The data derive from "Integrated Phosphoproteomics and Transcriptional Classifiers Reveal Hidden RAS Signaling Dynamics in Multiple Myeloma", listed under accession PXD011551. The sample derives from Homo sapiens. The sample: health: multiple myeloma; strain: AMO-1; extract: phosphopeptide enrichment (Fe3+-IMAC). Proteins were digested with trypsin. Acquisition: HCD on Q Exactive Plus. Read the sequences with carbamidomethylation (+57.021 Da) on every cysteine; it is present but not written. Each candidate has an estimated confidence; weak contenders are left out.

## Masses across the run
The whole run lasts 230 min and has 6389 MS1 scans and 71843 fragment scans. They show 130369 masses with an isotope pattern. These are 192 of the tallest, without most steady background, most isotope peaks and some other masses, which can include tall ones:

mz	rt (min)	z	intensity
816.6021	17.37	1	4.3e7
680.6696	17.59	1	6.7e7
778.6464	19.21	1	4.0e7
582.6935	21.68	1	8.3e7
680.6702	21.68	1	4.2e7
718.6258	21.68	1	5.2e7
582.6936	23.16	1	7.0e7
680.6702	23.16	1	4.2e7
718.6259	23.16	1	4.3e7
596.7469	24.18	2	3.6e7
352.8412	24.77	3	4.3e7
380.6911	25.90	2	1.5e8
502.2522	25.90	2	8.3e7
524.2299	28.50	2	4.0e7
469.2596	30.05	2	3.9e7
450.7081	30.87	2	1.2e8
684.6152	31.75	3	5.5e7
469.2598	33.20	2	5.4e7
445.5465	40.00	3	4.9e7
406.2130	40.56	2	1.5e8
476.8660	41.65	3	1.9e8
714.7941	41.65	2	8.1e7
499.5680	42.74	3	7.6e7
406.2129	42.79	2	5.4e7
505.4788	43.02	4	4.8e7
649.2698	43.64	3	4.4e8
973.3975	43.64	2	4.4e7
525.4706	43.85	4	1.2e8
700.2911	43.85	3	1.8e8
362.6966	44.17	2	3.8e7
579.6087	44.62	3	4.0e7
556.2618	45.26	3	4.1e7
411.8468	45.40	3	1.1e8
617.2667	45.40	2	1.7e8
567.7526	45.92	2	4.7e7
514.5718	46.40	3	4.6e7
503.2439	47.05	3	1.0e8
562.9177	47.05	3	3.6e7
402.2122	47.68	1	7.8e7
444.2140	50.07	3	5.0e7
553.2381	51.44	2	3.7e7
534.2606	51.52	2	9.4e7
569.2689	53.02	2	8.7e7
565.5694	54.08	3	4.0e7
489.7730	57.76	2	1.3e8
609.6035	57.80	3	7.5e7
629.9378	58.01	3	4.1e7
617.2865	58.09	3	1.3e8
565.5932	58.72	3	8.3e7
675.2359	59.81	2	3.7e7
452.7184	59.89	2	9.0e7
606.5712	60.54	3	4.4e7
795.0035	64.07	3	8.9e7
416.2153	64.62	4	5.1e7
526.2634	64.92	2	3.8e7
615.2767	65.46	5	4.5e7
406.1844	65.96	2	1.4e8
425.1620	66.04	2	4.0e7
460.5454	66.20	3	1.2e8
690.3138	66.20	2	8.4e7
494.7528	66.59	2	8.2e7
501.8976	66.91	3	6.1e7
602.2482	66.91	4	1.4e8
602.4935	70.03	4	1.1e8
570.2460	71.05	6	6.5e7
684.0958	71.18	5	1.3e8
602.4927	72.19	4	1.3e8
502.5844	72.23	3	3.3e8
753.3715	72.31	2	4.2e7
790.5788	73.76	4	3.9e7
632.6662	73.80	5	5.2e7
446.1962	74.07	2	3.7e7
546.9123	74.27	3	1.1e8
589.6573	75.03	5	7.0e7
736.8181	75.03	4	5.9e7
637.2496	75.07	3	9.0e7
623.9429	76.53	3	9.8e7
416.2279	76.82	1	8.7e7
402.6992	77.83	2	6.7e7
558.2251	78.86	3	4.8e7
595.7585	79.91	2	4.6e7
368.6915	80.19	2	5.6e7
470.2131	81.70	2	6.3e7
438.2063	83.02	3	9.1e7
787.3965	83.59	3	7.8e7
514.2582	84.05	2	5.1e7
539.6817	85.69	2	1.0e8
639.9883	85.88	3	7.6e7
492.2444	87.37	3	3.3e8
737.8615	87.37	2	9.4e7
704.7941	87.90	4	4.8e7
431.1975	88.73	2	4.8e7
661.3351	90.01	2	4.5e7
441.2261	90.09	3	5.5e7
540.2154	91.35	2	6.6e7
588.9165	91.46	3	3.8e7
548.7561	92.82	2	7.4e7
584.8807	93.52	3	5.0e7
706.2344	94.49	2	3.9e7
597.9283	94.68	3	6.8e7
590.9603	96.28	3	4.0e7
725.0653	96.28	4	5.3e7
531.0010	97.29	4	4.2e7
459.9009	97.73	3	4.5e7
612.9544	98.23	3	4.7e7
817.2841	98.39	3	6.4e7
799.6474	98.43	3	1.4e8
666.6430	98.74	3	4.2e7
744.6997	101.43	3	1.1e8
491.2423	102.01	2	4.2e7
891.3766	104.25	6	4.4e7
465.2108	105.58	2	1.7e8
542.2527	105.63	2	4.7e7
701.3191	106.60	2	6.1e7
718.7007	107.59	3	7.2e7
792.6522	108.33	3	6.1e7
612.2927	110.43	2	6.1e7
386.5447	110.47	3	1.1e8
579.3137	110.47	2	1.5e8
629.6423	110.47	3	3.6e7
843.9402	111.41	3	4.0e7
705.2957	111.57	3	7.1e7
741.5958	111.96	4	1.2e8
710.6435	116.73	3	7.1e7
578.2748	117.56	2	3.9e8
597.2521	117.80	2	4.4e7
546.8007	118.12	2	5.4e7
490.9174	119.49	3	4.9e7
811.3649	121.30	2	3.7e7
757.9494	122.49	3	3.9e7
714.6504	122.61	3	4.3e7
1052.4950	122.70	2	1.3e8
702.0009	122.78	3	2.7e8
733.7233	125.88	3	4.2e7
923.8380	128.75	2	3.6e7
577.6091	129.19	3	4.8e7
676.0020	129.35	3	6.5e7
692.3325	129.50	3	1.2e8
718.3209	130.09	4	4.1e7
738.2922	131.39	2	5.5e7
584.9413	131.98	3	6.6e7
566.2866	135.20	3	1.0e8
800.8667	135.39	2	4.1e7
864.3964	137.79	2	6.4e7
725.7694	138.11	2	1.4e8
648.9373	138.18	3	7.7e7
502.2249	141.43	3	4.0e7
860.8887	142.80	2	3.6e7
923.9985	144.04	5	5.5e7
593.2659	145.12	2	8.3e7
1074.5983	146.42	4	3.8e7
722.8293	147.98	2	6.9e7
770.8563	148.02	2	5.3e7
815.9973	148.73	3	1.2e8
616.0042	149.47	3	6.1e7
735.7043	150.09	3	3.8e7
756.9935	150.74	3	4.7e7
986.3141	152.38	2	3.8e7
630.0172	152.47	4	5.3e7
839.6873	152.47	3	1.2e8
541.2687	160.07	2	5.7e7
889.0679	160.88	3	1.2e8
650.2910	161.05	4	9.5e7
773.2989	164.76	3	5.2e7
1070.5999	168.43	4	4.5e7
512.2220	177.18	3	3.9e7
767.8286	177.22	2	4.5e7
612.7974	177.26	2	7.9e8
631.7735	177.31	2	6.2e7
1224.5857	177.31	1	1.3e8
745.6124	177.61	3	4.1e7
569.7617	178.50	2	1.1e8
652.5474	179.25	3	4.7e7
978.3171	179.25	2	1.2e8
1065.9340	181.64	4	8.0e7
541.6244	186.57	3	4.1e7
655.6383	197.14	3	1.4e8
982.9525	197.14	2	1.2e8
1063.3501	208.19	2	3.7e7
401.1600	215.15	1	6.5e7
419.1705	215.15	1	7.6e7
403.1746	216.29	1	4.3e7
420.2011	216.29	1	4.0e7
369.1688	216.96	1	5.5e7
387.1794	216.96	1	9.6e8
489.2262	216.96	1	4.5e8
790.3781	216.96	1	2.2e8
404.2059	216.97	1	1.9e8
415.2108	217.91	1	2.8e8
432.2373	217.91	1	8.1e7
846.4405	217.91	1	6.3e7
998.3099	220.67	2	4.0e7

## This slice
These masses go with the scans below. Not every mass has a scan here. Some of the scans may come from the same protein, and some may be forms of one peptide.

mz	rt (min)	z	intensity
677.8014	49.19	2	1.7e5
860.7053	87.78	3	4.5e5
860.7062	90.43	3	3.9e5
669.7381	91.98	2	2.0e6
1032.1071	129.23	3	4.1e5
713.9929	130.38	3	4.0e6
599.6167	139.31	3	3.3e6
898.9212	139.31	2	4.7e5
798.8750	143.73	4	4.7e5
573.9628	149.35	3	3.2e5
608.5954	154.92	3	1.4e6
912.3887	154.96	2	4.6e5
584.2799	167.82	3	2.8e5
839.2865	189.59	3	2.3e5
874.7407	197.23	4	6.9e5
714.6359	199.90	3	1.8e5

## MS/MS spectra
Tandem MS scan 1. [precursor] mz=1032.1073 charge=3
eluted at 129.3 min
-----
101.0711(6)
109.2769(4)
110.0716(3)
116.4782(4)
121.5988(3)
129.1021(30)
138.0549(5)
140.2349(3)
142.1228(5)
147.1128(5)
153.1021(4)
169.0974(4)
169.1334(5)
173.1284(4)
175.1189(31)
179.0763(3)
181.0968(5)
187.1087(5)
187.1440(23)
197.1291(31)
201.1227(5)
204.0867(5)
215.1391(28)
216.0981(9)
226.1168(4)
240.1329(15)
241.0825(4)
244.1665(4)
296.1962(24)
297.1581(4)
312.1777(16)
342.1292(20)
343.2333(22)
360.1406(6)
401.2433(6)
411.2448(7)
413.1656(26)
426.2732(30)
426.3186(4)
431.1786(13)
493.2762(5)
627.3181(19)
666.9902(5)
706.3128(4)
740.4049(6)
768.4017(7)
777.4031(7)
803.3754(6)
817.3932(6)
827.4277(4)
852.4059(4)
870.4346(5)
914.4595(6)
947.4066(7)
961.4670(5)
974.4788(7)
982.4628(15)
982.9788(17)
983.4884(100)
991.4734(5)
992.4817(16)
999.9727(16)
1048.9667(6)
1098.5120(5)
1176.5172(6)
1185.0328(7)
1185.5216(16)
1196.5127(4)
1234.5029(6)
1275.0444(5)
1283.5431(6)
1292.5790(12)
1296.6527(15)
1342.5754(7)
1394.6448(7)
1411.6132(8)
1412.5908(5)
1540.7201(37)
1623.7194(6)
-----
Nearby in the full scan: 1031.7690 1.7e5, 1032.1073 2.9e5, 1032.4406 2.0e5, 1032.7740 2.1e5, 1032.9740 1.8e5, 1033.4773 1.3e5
Peak labels: imm Q 101.07; imm H 110.07; y1 175.12; a2 187.14; b2-18 197.13; b2 215.14; b3-18 296.20; y2 312.18; b4 401.24; y3 411.24; y5 627.32; y6 740.40; y7 827.43; b9-18 870.43; y8 914.46; y10-98 1098.51; b22-98^2+ 1185.03; y10 1196.51; y12-98 1342.58
Putative peptide: LTVSQGNTSVQQDKS(+79.97)DES(+79.97)DSSLSEVHR with an M+1 precursor - 0.50; else LTVSQGNTS(+79.97)VQQDKSDES(+79.97)DSSLSEVHR with an M+1 precursor - 0.20; else LTVSQGNT(+79.97)SVQQDKSDES(+79.97)DSSLSEVHR with an M+1 precursor - 0.10

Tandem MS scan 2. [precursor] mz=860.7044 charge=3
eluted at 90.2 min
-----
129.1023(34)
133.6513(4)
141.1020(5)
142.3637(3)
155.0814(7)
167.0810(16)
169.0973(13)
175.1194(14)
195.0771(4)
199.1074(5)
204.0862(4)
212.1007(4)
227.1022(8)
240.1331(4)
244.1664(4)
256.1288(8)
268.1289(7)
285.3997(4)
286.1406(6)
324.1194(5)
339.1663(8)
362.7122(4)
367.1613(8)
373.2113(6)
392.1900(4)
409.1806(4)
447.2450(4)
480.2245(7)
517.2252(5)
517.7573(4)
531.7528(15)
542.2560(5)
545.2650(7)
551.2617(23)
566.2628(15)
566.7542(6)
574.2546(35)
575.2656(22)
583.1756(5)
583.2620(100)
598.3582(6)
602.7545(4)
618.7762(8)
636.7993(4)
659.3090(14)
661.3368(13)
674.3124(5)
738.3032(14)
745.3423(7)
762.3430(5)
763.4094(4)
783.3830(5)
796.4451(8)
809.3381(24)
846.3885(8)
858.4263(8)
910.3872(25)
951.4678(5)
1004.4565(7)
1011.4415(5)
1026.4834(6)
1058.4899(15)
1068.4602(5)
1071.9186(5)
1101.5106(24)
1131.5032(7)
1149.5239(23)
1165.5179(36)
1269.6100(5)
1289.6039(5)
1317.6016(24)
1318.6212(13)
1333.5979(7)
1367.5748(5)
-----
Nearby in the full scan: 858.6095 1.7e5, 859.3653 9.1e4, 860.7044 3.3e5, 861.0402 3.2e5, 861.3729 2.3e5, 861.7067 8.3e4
Peak labels: int(PA-28) 141.10; int(PG) 155.08; int(PA) 169.10; y1 175.12; int(PE-28) 199.11; int(PE) 227.10; int(ASP) 256.13; b4-98 367.16; y3 409.18; y4 480.22; b10-98^2+ 531.75; y5-64 545.27; y11-64^2+ 551.26; y11-18^2+ 574.25; b11-98^2+ 575.27; y11^2+ 583.26; y12^2+ 618.78; b13-98^2+ 659.31; y6-64 674.31; y6 738.30; y7-64 745.34; y7 809.34; y8-64 846.39; y8 910.39; y10-64 1004.46; y9 1011.44; y20-64^2+ 1026.48; y20^2+ 1058.49; y10 1068.46; y11-64 1101.51; b11-98 1149.52; y11 1165.52; y13-64 1269.61; b13-98 1317.60; y13 1333.60
Putative peptide: AS(+79.97)PEPQRENASPAPGTTAEEAM(+15.99)SR - 0.95

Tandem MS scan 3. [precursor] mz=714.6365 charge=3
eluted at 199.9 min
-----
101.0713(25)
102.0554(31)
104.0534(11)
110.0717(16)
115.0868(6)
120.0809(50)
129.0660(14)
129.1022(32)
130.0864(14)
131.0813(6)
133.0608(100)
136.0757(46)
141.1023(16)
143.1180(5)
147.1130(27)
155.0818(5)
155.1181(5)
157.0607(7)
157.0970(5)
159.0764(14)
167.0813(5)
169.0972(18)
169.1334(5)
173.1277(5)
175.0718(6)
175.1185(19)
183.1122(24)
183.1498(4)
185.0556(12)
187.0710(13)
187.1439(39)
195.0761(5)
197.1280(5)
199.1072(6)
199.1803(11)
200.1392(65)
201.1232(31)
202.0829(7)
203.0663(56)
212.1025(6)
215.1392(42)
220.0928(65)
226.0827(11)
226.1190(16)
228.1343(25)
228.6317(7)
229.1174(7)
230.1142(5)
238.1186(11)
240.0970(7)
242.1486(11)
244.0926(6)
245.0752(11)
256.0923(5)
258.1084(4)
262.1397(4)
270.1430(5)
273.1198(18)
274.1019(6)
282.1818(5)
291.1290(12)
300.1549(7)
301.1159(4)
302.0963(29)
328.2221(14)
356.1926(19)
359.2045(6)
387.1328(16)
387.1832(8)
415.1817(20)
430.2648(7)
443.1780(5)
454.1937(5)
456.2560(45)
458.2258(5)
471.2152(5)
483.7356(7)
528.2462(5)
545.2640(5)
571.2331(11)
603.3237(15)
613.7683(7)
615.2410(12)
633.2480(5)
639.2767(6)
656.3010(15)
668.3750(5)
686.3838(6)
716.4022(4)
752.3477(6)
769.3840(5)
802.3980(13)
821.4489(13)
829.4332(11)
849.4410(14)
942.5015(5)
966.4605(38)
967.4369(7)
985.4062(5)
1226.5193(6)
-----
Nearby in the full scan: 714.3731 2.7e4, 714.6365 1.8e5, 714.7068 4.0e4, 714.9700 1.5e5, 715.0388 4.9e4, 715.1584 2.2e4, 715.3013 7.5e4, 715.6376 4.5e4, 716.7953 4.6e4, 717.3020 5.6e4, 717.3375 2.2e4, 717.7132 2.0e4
Peak labels: imm Q 101.07; imm E 102.06; y1 133.06; a2 200.14; y2-18 202.08; y2-17 203.07; y2 220.09; b2 228.13; y3-18 273.12; y3-17 274.10; y3 291.13; int(LGE) 300.15; int(QDG) 301.12; int(GED) 302.10; b3 356.19; y4-17 387.18; int(DLGE) 415.18; b4-17 454.19; b4 471.22; b5 528.25; b6-17 639.28; b6 656.30; b7 769.38; b12-98 1226.52
Putative peptide: NLQDGQIS(+79.97)DTGDLGEDIASN - 0.65; else NLQDGQISDT(+79.97)GDLGEDIASN - 0.30

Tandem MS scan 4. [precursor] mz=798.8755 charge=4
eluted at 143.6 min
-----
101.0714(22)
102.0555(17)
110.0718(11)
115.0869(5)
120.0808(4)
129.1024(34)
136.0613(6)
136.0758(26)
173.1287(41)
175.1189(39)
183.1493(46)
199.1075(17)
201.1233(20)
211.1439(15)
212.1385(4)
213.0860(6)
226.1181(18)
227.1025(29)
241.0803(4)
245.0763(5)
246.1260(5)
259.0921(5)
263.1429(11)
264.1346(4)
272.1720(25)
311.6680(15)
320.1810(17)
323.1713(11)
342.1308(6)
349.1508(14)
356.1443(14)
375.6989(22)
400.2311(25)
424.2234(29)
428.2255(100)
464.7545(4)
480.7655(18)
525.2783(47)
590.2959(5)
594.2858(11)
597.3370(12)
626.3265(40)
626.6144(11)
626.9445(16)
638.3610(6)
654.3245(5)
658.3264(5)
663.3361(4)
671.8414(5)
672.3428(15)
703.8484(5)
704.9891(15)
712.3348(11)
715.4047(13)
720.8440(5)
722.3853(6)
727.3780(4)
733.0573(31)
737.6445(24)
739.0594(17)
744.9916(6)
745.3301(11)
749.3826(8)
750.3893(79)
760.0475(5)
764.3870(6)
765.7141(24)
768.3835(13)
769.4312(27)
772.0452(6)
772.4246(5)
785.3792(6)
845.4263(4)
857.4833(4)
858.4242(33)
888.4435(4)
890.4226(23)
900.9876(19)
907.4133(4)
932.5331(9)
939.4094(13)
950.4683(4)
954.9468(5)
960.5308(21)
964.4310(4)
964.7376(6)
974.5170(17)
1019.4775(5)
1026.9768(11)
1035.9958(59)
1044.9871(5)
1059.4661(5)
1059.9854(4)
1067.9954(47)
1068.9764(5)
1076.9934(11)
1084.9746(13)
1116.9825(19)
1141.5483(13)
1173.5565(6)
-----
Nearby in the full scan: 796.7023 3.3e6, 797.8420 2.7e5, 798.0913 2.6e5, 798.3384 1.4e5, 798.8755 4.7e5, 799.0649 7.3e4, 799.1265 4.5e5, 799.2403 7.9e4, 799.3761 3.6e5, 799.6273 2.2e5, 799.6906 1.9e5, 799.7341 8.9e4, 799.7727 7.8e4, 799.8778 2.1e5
Peak labels: imm Q 101.07; imm E 102.06; b2-17^2+ 120.08; y1 175.12; b5^2+ 263.14; b6^2+ 311.67; int(PPQ) 323.17; int(PEE) 356.14; b7^2+ 375.70; y3 400.23; b8^2+ 424.22; b4 428.23; b9^2+ 480.77; b5 525.28; y11-98^2+ 590.30; y5 626.33; y16^3+ 626.61; y16^3+ isotope 626.94; y12-98^2+ 654.32; int(PLPEEP) 663.34; y19^3+ 744.99; y19^3+ isotope 745.33; b7 750.39; y14-98^2+ 768.38; y16-98^2+ 890.42; y16-64^2+ 907.41; a9 932.53; y16^2+ 939.41; y17-98^2+ 954.95; b9 960.53; y18-98^2+ 1019.48; y19-98^2+ 1068.00; y19^2+ 1116.98
Putative peptide: RVGDPPQPLPEEPM(+15.99)EVQGAERAS(+79.97)PEPQR - 0.99

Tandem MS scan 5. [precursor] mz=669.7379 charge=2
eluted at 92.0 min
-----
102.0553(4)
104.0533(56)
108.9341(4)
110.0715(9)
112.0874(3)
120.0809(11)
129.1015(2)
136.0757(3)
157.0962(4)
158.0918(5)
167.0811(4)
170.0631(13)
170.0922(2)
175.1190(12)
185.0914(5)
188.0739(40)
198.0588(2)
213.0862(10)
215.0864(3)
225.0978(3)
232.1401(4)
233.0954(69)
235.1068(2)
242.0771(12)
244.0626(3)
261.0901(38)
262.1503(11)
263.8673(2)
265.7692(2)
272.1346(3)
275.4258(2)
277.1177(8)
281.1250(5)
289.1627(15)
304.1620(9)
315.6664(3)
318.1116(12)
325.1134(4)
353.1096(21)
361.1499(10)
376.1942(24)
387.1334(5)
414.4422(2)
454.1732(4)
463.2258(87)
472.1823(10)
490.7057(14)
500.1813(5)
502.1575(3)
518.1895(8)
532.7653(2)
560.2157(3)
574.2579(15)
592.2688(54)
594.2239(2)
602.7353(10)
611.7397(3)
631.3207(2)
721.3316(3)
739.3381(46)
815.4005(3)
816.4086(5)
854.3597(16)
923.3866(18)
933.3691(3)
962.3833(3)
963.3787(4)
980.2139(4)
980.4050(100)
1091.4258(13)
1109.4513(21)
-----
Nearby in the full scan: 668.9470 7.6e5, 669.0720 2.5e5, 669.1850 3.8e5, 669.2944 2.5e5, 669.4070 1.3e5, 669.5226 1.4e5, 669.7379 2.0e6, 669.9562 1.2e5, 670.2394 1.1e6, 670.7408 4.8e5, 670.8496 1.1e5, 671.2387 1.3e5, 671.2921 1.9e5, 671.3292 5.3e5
Peak labels: imm E 102.06; imm M 104.05; imm R-17 112.09; imm F 120.08; y1-17 158.09; y1 175.12; y2 232.14; a2 233.10; b2 261.09; y3-17 272.13; int(FE) 277.12; y3 289.16; b3 318.11; y4 376.19; b4-98 387.13; y5 463.23; y10-98^2+ 490.71; b5-98 502.16; y6-18 574.26; y6 592.27; y7-18 721.33; y7 739.34; y8 854.36; y9-98 923.39; y10-98 980.41; y11-98 1109.45
Putative peptide: MEGS(+79.97)DFESSGGR - 0.99

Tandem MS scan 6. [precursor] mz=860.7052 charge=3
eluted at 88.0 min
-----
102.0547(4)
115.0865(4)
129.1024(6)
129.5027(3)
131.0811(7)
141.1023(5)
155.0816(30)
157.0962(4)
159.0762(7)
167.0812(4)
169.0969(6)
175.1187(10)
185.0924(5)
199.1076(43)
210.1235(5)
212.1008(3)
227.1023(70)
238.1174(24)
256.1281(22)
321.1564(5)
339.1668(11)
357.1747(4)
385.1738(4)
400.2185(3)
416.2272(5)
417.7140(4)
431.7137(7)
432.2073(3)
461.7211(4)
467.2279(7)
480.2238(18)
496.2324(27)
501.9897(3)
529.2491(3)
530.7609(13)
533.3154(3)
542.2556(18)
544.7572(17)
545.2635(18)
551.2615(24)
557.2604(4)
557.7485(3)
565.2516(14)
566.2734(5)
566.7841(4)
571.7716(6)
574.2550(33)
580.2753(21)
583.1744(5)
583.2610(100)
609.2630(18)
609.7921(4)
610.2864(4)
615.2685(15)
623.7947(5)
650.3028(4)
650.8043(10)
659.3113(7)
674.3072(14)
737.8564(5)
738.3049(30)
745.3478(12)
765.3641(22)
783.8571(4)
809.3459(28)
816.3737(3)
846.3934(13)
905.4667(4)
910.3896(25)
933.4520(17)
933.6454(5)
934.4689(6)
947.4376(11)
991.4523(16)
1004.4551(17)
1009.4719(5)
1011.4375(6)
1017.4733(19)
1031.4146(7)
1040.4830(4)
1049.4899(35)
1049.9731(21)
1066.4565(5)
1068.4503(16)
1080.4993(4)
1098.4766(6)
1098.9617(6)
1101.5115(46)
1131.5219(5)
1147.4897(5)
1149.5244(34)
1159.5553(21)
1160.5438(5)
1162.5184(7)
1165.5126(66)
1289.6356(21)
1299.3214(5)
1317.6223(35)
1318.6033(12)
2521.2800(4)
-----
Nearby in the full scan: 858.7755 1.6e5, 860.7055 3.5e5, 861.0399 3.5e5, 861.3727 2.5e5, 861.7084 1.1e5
The same precursor as scan 2, but 2 min earlier. A modification may sit on another residue here, which would move the fragments between the two sites. The peaks in common include that scan's y4, y6, y7, y8, y9, y10, y11 and y11^2+.
Peak labels: imm E 102.05; a2 131.08; int(PA-28) 141.10; int(PG) 155.08; int(SP-28) 157.10; b2 159.08; int(SP-18) 167.08; int(PA) 169.10; y1 175.12; int(SP) 185.09; int(PE-28) 199.11; int(PE) 227.10; b3-18 238.12; b3 256.13; a4 357.17; b4 385.17; y4-64 416.23; y4 480.22; b9-18^2+ 496.23; y5-64 545.26; y11-64^2+ 551.26; y11-18^2+ 574.26; y11^2+ 583.26; y5 609.26; b6 610.29; b12-98^2+ 623.79; b13-98^2+ 659.31; y6-64 674.31; y6 738.30; y7-64 745.35; y7 809.35; y8-64 846.39; y8 910.39; y9-64 947.44; b9-18 991.45; b9 1009.47; y9 1011.44; y20-98^2+ 1049.49; y10 1068.45; b10 1080.50; y20^2+ 1098.48; y11-64 1101.51; y11-18 1147.49; b11-98 1149.52; y22-98^2+ 1162.52; y11 1165.51; b13-98 1317.62
Putative peptide: ASPEPQRENAS(+79.97)PAPGTTAEEAM(+15.99)SR - 0.99

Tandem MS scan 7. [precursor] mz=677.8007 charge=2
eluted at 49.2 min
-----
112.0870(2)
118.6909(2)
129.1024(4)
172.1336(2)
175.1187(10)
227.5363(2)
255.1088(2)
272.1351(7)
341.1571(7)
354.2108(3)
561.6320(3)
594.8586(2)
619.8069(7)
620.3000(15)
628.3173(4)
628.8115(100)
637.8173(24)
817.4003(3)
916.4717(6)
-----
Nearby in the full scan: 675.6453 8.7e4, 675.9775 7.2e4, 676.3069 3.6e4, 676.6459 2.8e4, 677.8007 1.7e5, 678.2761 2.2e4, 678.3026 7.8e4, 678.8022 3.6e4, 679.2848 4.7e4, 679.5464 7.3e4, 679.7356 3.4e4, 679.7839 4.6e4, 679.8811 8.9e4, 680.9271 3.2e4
Peak labels: imm R-17 112.09; y1 175.12; b2-17 255.11; b2 272.14; b3-98 341.16; y3-17 354.21; prec-98^2+ 628.81; y7 817.40; y8 916.47
Putative peptide: RDS(+79.97)VQTCGPVR - 0.90

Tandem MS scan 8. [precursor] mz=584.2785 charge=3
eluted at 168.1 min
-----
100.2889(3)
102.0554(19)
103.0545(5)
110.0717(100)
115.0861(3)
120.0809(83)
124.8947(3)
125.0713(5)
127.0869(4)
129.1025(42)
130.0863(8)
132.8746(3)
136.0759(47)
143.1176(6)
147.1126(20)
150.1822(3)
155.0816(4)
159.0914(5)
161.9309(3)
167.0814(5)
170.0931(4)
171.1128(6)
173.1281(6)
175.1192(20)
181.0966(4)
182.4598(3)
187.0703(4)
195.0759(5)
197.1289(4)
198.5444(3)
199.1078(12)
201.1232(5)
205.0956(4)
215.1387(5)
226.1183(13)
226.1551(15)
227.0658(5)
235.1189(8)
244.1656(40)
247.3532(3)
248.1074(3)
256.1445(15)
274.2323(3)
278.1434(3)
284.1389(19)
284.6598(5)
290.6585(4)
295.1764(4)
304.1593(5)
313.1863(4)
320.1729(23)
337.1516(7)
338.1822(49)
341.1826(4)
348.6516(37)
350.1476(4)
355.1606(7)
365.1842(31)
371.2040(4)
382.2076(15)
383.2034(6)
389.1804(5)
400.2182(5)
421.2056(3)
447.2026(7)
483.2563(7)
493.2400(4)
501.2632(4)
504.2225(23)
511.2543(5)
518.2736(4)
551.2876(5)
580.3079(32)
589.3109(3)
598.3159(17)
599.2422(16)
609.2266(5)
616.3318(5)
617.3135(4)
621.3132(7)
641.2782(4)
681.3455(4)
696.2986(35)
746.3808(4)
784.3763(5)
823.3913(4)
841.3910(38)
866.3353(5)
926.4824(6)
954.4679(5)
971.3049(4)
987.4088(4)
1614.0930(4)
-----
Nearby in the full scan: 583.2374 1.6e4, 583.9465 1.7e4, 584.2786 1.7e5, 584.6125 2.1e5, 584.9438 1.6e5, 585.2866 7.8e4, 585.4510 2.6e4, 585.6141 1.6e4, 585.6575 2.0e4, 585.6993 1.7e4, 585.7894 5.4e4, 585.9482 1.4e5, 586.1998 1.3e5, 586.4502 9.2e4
Peak labels: imm H 110.07; y1-18 129.10; y1-17 130.09; imm Y 136.08; int(GI-28) 143.12; y1 147.11; imm W 159.09; int(GI) 171.11; a2 173.13; int(TP-18) 181.10; int(IT-18) 197.13; int(TP) 199.11; b2 201.12; int(IT) 215.14; y2-18 226.16; int(HP) 235.12; y2 244.17; int(PW-28) 256.14; int(PW) 284.14; y3-98 313.19; b3-18 320.17; b3 338.18; y6^2+ 348.65; int(WY) 350.15; y4-98 400.22; b7^2+ 421.21; y8-17^2+ 447.20; y5-98 501.26; int(PWYG) 504.22; y6-98 598.32; y5 599.24; b5 621.31; y6 696.30; b6 784.38; b7-18 823.39; b7 841.39
Putative peptide: SLHPWYGITPTSS(+79.97)PK - 0.80; else SLHPWYGITPTS(+79.97)SPK - 0.15

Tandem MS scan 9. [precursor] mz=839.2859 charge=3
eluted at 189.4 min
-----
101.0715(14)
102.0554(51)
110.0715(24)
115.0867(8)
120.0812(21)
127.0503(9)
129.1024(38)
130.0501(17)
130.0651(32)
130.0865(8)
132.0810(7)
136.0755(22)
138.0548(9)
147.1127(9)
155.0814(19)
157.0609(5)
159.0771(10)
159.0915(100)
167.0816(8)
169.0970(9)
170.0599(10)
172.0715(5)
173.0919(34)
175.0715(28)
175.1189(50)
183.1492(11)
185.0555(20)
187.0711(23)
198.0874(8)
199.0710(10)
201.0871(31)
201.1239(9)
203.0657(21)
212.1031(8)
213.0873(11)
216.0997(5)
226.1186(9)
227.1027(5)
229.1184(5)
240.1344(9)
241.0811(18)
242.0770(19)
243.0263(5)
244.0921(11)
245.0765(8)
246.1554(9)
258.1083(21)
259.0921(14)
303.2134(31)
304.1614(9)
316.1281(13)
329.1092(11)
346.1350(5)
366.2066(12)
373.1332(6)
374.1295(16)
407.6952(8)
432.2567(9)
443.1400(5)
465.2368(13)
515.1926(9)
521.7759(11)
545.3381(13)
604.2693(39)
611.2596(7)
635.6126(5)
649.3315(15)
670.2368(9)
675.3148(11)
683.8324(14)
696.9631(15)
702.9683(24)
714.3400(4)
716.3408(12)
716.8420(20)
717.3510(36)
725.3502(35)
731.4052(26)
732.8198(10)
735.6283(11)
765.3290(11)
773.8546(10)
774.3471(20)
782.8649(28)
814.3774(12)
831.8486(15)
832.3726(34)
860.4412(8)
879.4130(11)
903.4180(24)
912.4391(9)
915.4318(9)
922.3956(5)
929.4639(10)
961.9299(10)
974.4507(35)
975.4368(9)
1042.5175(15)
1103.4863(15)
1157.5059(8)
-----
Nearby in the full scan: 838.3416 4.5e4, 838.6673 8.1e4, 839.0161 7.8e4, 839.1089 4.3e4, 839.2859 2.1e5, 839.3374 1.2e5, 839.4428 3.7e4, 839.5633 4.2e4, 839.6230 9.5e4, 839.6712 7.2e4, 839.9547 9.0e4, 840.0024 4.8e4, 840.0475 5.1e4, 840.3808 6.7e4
Peak labels: imm E 102.06; imm W 159.09; a2 175.07; y1 175.12; b2-18 185.06; b2 203.07; b3-18 242.08; y2 303.21; a4 346.14; y6^2+ 366.21; b4 374.13; y3 432.26; y8-98^2+ 465.24; y9-98^2+ 521.78; y4 545.34; y6 731.41; y7 860.44; y8-98 929.46
Putative peptide: DSGNWDT(+79.97)S(+79.97)GS(+79.97)ELS(+79.97)EGELEKR - 0.90

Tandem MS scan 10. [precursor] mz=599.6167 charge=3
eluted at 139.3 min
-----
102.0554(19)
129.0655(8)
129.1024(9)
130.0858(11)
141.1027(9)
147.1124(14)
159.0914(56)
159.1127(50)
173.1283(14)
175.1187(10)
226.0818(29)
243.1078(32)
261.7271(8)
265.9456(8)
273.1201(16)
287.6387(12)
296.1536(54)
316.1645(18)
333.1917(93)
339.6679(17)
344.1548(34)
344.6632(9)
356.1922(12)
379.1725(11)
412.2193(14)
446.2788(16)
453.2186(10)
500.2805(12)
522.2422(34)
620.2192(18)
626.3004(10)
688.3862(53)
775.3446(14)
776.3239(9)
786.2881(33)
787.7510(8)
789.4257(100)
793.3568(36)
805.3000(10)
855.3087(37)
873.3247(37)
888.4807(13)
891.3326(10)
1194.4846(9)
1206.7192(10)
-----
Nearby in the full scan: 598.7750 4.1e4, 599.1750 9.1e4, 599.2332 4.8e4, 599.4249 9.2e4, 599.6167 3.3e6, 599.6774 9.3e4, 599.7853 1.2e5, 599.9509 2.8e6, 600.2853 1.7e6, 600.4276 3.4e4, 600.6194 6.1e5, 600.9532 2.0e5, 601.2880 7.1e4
Peak labels: a1 102.06; y1-18 129.10; y1-17 130.09; y1 147.11; imm W 159.09; b2-18 226.08; int(GNA) 243.11; int(TGN) 273.12; y2-17 316.16; y2 333.19; int(TGNA) 344.15; int(GNAL) 356.19; y3 446.28; b4-18 453.22; y4-17 500.28; b5-18 620.22; y6 688.39; y7 789.43; b7-17 805.30; y8 888.48; b8-18 891.33
Putative peptide: ENARS(+79.97)PSSVTGNALWK - 0.85

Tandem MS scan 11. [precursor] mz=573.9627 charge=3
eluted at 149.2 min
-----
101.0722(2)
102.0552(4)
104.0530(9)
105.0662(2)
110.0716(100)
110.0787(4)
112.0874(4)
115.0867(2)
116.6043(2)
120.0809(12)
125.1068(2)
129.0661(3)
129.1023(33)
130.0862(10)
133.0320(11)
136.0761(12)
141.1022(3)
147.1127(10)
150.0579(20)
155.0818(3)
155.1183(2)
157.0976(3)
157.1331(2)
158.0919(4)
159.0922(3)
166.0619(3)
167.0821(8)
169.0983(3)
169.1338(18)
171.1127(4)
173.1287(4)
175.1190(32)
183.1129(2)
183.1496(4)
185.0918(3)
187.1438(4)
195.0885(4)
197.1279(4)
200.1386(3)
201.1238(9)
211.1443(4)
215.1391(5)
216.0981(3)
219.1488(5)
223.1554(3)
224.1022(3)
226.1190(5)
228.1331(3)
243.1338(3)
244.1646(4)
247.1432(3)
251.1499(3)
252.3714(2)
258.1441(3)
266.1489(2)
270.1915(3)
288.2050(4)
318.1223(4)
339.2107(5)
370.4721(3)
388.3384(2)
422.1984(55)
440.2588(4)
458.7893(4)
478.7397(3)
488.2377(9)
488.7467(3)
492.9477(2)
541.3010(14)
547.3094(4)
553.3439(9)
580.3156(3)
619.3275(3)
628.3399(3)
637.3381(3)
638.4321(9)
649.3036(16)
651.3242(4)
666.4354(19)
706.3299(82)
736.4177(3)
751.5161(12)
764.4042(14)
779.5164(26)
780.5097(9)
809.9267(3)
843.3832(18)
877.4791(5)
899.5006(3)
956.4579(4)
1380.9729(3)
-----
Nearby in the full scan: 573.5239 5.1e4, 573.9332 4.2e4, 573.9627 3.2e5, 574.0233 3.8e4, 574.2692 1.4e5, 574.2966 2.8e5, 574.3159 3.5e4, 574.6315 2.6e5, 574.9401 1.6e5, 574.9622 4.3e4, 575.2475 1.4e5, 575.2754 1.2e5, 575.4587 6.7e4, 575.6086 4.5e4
Peak labels: imm H 110.07; imm R-17 112.09; y1-17 158.09; int(TV-28) 173.13; y1 175.12; int(TV-18) 183.11; int(TL-28) 187.14; int(HG) 195.09; int(TL-18) 197.13; int(TV) 201.12; int(TL) 215.14; int(GGT) 216.10; int(LH-28) 223.16; int(LH) 251.15; int(GTV) 258.14; b2 270.19; y2-17 318.12; b3-98 339.21; y8^2+ 422.20; b4-98 440.26; b8-98^2+ 458.79; y9^2+ 478.74; prec-98^3+ 541.30; b5-98 553.34; y6 649.30; b5 651.32; b6-98 666.44; y7 706.33; b6 764.40; b7-98 779.52; y8 843.38; b7 877.48; y9 956.46
Putative peptide: RLS(+79.97)TLILHGGGTVCR - 0.80; else RLST(+79.97)LILHGGGTVCR - 0.15

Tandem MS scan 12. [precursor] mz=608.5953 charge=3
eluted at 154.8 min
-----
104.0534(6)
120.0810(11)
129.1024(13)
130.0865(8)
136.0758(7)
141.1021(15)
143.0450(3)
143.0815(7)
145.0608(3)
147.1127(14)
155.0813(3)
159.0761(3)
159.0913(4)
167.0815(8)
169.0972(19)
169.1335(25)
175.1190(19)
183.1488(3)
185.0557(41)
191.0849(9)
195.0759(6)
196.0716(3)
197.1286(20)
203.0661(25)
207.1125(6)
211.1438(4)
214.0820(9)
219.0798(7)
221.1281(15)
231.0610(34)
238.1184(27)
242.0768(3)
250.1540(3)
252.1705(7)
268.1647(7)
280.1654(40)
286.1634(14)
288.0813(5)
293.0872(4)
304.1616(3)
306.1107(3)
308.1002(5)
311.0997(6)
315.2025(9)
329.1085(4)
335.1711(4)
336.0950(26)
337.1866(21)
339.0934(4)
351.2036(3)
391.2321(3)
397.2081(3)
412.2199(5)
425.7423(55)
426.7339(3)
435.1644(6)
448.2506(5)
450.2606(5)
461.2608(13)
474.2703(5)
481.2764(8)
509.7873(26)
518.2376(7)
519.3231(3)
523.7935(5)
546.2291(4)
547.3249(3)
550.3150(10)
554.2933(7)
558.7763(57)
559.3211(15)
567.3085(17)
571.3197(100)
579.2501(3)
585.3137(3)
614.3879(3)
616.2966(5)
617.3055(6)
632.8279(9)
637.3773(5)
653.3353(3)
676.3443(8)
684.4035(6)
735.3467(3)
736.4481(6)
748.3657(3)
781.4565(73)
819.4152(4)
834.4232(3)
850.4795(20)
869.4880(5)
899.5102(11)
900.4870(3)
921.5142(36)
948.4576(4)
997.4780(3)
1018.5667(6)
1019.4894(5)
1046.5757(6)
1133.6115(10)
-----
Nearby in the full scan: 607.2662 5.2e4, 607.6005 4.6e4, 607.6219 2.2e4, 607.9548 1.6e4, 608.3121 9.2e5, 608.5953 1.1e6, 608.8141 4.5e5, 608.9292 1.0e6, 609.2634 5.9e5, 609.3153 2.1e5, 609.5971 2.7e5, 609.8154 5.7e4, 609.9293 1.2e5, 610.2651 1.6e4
Peak labels: imm M 104.05; imm F 120.08; y1-18 129.10; y1-17 130.09; imm Y 136.08; y1 147.11; a2 203.07; b2 231.06; b3 288.08; y3 315.20; y8-98^2+ 450.26; y5-98 481.28; y9-98^2+ 523.79; y10-98^2+ 567.31; y5 579.25; y10^2+ 616.30; y11-98^2+ 632.83; y6-98 637.38; y12-98^2+ 676.34; y7-98 736.45; y14-98^2+ 748.37; y7 834.42; y8-98 899.51; y8 997.48; y9-98 1046.58; y10-98 1133.61
Putative peptide: DDGSSMSFYVRPS(+79.97)PAK - 0.99

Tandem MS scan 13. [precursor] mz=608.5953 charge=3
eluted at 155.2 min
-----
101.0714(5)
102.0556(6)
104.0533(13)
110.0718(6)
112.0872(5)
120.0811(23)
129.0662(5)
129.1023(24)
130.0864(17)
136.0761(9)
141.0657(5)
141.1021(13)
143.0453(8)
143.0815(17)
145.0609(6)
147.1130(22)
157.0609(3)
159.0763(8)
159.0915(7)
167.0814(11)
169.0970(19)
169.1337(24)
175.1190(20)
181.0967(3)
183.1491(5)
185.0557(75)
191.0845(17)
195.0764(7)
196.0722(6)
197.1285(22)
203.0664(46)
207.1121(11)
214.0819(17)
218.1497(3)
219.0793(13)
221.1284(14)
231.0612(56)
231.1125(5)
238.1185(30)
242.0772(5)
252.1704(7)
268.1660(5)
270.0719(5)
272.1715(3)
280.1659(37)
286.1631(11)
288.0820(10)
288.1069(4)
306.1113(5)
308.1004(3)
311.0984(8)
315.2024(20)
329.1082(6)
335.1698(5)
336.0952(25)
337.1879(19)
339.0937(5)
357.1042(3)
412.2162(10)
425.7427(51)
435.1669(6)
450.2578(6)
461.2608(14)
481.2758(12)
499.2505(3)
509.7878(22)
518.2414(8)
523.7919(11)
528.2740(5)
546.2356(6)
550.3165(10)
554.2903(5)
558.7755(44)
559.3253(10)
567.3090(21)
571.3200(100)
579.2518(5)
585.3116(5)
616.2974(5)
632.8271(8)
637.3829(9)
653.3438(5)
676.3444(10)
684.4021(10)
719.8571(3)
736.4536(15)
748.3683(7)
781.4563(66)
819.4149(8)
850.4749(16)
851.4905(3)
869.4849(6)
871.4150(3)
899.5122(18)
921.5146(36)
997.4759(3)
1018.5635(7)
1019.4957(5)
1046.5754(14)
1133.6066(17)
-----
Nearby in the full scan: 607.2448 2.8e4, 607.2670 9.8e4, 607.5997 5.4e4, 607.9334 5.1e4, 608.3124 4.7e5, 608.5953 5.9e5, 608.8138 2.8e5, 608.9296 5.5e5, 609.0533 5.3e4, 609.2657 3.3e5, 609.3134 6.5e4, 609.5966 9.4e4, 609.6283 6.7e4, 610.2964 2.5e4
Same precursor as scan 12 and at about the same time. The peaks in common include scan 12's b2, b3, y1, y3, y5 and y10^2+.
Peak labels: imm M 104.05; imm R-17 112.09; imm F 120.08; y1-18 129.10; y1-17 130.09; imm Y 136.08; y1 147.11; a2 203.07; y2 218.15; b2 231.06; b3-18 270.07; b3 288.08; int(SSM) 306.11; y3 315.20; int(S(+79.97)PA) 336.10; b4-18 357.10; y8-98^2+ 450.26; y5-98 481.28; y8^2+ 499.25; y9-98^2+ 523.79; y10-98^2+ 567.31; y5 579.25; y10^2+ 616.30; y11-98^2+ 632.83; y6-98 637.38; y12-98^2+ 676.34; y13-98^2+ 719.86; y14-98^2+ 748.37; y8-98 899.51; y9-98 1046.58; y10-98 1133.61
Putative peptide: DDGSSMSFYVRPS(+79.97)PAK - 0.99

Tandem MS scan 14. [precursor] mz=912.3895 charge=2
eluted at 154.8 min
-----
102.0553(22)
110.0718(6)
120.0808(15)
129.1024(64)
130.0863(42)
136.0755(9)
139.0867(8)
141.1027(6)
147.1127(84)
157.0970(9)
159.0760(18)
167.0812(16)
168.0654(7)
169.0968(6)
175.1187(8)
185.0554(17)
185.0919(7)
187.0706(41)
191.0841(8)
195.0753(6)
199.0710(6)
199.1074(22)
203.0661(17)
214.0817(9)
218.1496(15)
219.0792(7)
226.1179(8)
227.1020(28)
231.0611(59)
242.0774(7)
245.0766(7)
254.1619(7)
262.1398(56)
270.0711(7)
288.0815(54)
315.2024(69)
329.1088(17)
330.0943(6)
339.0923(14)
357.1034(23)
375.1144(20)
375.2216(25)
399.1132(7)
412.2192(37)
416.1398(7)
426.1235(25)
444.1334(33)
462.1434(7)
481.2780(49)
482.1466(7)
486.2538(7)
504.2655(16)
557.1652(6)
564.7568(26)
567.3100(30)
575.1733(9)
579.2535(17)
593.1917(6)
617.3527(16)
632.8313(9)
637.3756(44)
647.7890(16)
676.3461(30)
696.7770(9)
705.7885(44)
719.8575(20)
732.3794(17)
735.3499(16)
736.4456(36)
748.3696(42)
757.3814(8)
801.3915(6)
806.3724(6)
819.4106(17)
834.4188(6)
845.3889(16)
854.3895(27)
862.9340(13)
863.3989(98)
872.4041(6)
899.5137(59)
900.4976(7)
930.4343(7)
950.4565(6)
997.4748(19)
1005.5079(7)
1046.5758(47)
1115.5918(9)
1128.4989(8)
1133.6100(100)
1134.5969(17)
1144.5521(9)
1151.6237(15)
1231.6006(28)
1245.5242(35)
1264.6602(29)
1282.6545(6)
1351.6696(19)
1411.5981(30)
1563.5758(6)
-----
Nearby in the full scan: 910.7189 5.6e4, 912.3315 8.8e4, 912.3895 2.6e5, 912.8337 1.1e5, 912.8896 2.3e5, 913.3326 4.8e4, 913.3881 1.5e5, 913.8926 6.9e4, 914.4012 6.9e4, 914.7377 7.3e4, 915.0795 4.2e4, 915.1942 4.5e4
The same neutral mass as scan 12, at another charge and at about the same time. Shared peaks include that scan's b2, b3, y1, y3, y5, y7 and y8.
Peak labels: imm F 120.08; y1-18 129.10; y1-17 130.09; imm Y 136.08; int(PA-28) 141.10; y1 147.11; int(PA) 169.10; int(SM-28) 191.08; a2 203.07; y2 218.15; int(SM) 219.08; b2 231.06; int(RP) 254.16; b3-18 270.07; b3 288.08; y3 315.20; b4-18 357.10; b4 375.11; b5-18 444.13; b5 462.14; y5-98 481.28; y10-98^2+ 567.31; b6-18 575.17; y5 579.25; b6 593.19; y11-98^2+ 632.83; y6-98 637.38; y12-98^2+ 676.35; y13-98^2+ 719.86; y6 735.35; y7-98 736.45; y14-98^2+ 748.37; y7 834.42; prec-98^2+ 863.40; y8-98 899.51; y8 997.47; y9-98 1046.58; y10-98 1133.61; y9 1144.55; y10 1231.60; b11 1245.52; y11-98 1264.66; y12-98 1351.67; b13-98 1411.60
Putative peptide: DDGSSMSFYVRPS(+79.97)PAK - 0.99

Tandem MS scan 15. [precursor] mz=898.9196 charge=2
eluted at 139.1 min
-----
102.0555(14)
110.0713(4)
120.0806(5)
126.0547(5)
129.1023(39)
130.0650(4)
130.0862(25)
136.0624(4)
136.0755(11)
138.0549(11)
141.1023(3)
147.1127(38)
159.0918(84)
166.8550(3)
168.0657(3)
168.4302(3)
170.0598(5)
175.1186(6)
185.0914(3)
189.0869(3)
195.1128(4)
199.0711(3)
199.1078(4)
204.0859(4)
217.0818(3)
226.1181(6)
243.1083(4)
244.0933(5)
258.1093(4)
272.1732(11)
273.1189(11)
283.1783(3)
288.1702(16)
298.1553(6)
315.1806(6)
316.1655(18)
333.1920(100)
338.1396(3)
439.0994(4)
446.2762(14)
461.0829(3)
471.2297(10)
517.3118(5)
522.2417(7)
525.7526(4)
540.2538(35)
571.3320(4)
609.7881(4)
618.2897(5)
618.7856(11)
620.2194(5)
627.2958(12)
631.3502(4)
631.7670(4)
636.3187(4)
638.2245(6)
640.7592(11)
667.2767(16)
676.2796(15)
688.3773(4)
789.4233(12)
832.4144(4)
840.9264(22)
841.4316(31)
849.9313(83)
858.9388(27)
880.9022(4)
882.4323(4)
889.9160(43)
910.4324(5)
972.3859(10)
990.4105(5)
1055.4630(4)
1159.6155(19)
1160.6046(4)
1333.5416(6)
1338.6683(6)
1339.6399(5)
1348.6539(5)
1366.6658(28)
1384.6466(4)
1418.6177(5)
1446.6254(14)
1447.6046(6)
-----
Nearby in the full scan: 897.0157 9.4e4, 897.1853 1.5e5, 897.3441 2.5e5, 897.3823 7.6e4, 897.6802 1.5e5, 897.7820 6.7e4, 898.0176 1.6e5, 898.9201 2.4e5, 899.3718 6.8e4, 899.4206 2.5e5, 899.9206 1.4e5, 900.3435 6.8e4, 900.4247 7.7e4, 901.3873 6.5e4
The same neutral mass as scan 10, at another charge and at about the same time. Recurring here: scan 10's y1, y2, y3, y6 and y7.
Peak labels: a1 102.06; y1-18 129.10; y1-17 130.09; y1 147.11; imm W 159.09; int(PS) 185.09; int(GNA) 243.11; b2 244.09; int(TGN) 273.12; y2-18 315.18; y2-17 316.17; y2 333.19; y3 446.28; b4 471.23; y4 517.31; b5-98 540.25; b5-18 620.22; b13-98^2+ 627.30; y5 631.35; b12-18^2+ 631.77; b5 638.22; b12^2+ 640.76; b13-18^2+ 667.28; b13^2+ 676.28; y6 688.38; y7 789.42; prec-98^2+ 849.93; prec-18^2+ 889.92; b9-98 910.43; b9-18 990.41; y11 1159.62; b13-18 1333.54; b14-98 1366.67; b14-18 1446.63; b14-17 1447.60
Putative peptide: ENARS(+79.97)PSSVTGNALWK - 0.99

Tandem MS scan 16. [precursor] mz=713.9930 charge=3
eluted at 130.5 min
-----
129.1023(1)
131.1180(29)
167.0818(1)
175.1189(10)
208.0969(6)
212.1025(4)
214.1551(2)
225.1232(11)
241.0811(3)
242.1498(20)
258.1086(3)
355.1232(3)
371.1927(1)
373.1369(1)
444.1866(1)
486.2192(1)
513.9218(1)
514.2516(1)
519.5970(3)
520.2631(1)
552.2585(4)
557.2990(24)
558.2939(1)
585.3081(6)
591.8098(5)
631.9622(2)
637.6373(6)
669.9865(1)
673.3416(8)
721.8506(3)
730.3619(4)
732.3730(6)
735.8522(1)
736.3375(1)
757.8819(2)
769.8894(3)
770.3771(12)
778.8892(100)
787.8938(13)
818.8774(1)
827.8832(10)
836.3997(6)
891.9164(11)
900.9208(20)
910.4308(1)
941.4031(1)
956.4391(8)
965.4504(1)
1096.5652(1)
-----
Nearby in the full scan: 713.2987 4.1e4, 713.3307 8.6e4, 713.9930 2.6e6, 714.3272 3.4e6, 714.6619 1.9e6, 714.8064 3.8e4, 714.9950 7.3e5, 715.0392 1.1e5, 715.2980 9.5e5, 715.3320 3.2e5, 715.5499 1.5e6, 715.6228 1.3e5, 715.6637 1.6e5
Peak labels: y1 175.12; int(PN) 212.10; a2 214.16; b2-17 225.12; b2 242.15; int(QE) 258.11; int(QED-18) 355.12; b3 371.19; int(QED) 373.14; b4 486.22; y9^2+ 557.30; y5 585.31; y10-98^2+ 591.81; y11-98^2+ 673.34; y12-98^2+ 730.36; y6 732.37; y13-98^2+ 778.89; y13-18^2+ 818.88; y13^2+ 827.88; y14-98^2+ 836.40; y15-98^2+ 900.92; y15-17^2+ 941.40; y9-17 1096.57
Putative peptide: LQEDPNYS(+79.97)PQRFPNAQR - 0.99

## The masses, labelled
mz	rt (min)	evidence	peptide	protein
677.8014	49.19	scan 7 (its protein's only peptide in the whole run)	RDS(+79.97)VQTCGPVR	TNFRSF19 (rests on one peptide)
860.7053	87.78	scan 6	ASPEPQRENAS(+79.97)PAPGTTAEEAM(+15.99)SR	BAG6
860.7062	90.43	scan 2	AS(+79.97)PEPQRENASPAPGTTAEEAM(+15.99)SR	BAG6
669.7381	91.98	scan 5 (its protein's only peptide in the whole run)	MEGS(+79.97)DFESSGGR	ING5 (rests on one peptide)
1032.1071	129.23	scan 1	LTVSQGNTSVQQDKS(+79.97)DES(+79.97)DSSLSEVHR with an M+1 precursor (uncertain)	KIF21A, if the peptide is right
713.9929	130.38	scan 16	LQEDPNYS(+79.97)PQRFPNAQR	BAG6
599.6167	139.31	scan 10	ENARS(+79.97)PSSVTGNALWK	TERF2IP
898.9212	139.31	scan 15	ENARS(+79.97)PSSVTGNALWK	TERF2IP
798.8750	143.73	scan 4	RVGDPPQPLPEEPM(+15.99)EVQGAERAS(+79.97)PEPQR	BAG6
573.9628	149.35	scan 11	RLS(+79.97)TLILHGGGTVCR (site uncertain)	TERF2IP
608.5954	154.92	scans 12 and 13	DDGSSMSFYVRPS(+79.97)PAK	TERF2IP
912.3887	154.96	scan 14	DDGSSMSFYVRPS(+79.97)PAK	TERF2IP
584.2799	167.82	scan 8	SLHPWYGITPTSS(+79.97)PK (site uncertain)	MICALL1
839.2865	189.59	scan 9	DSGNWDT(+79.97)S(+79.97)GS(+79.97)ELS(+79.97)EGELEKR	PRPF40A
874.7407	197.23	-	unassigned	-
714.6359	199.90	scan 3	NLQDGQIS(+79.97)DTGDLGEDIASN (site uncertain)	KIF21A

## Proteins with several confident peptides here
- Scans 2, 4, 6 and 16: 3 peptides of Large proline-rich protein BAG6 (BAG6, P46379). These scans cover residues 942-986 and 1110-1126 of its 1132 residues.
- Scans 10, 11, 12, 13, 14 and 15: 3 peptides of Telomeric repeat-binding factor 2-interacting protein 1 (TERF2IP, Q9NYB0). These scans cover residues 24-39, 41-55 and 150-165 of its 399 residues.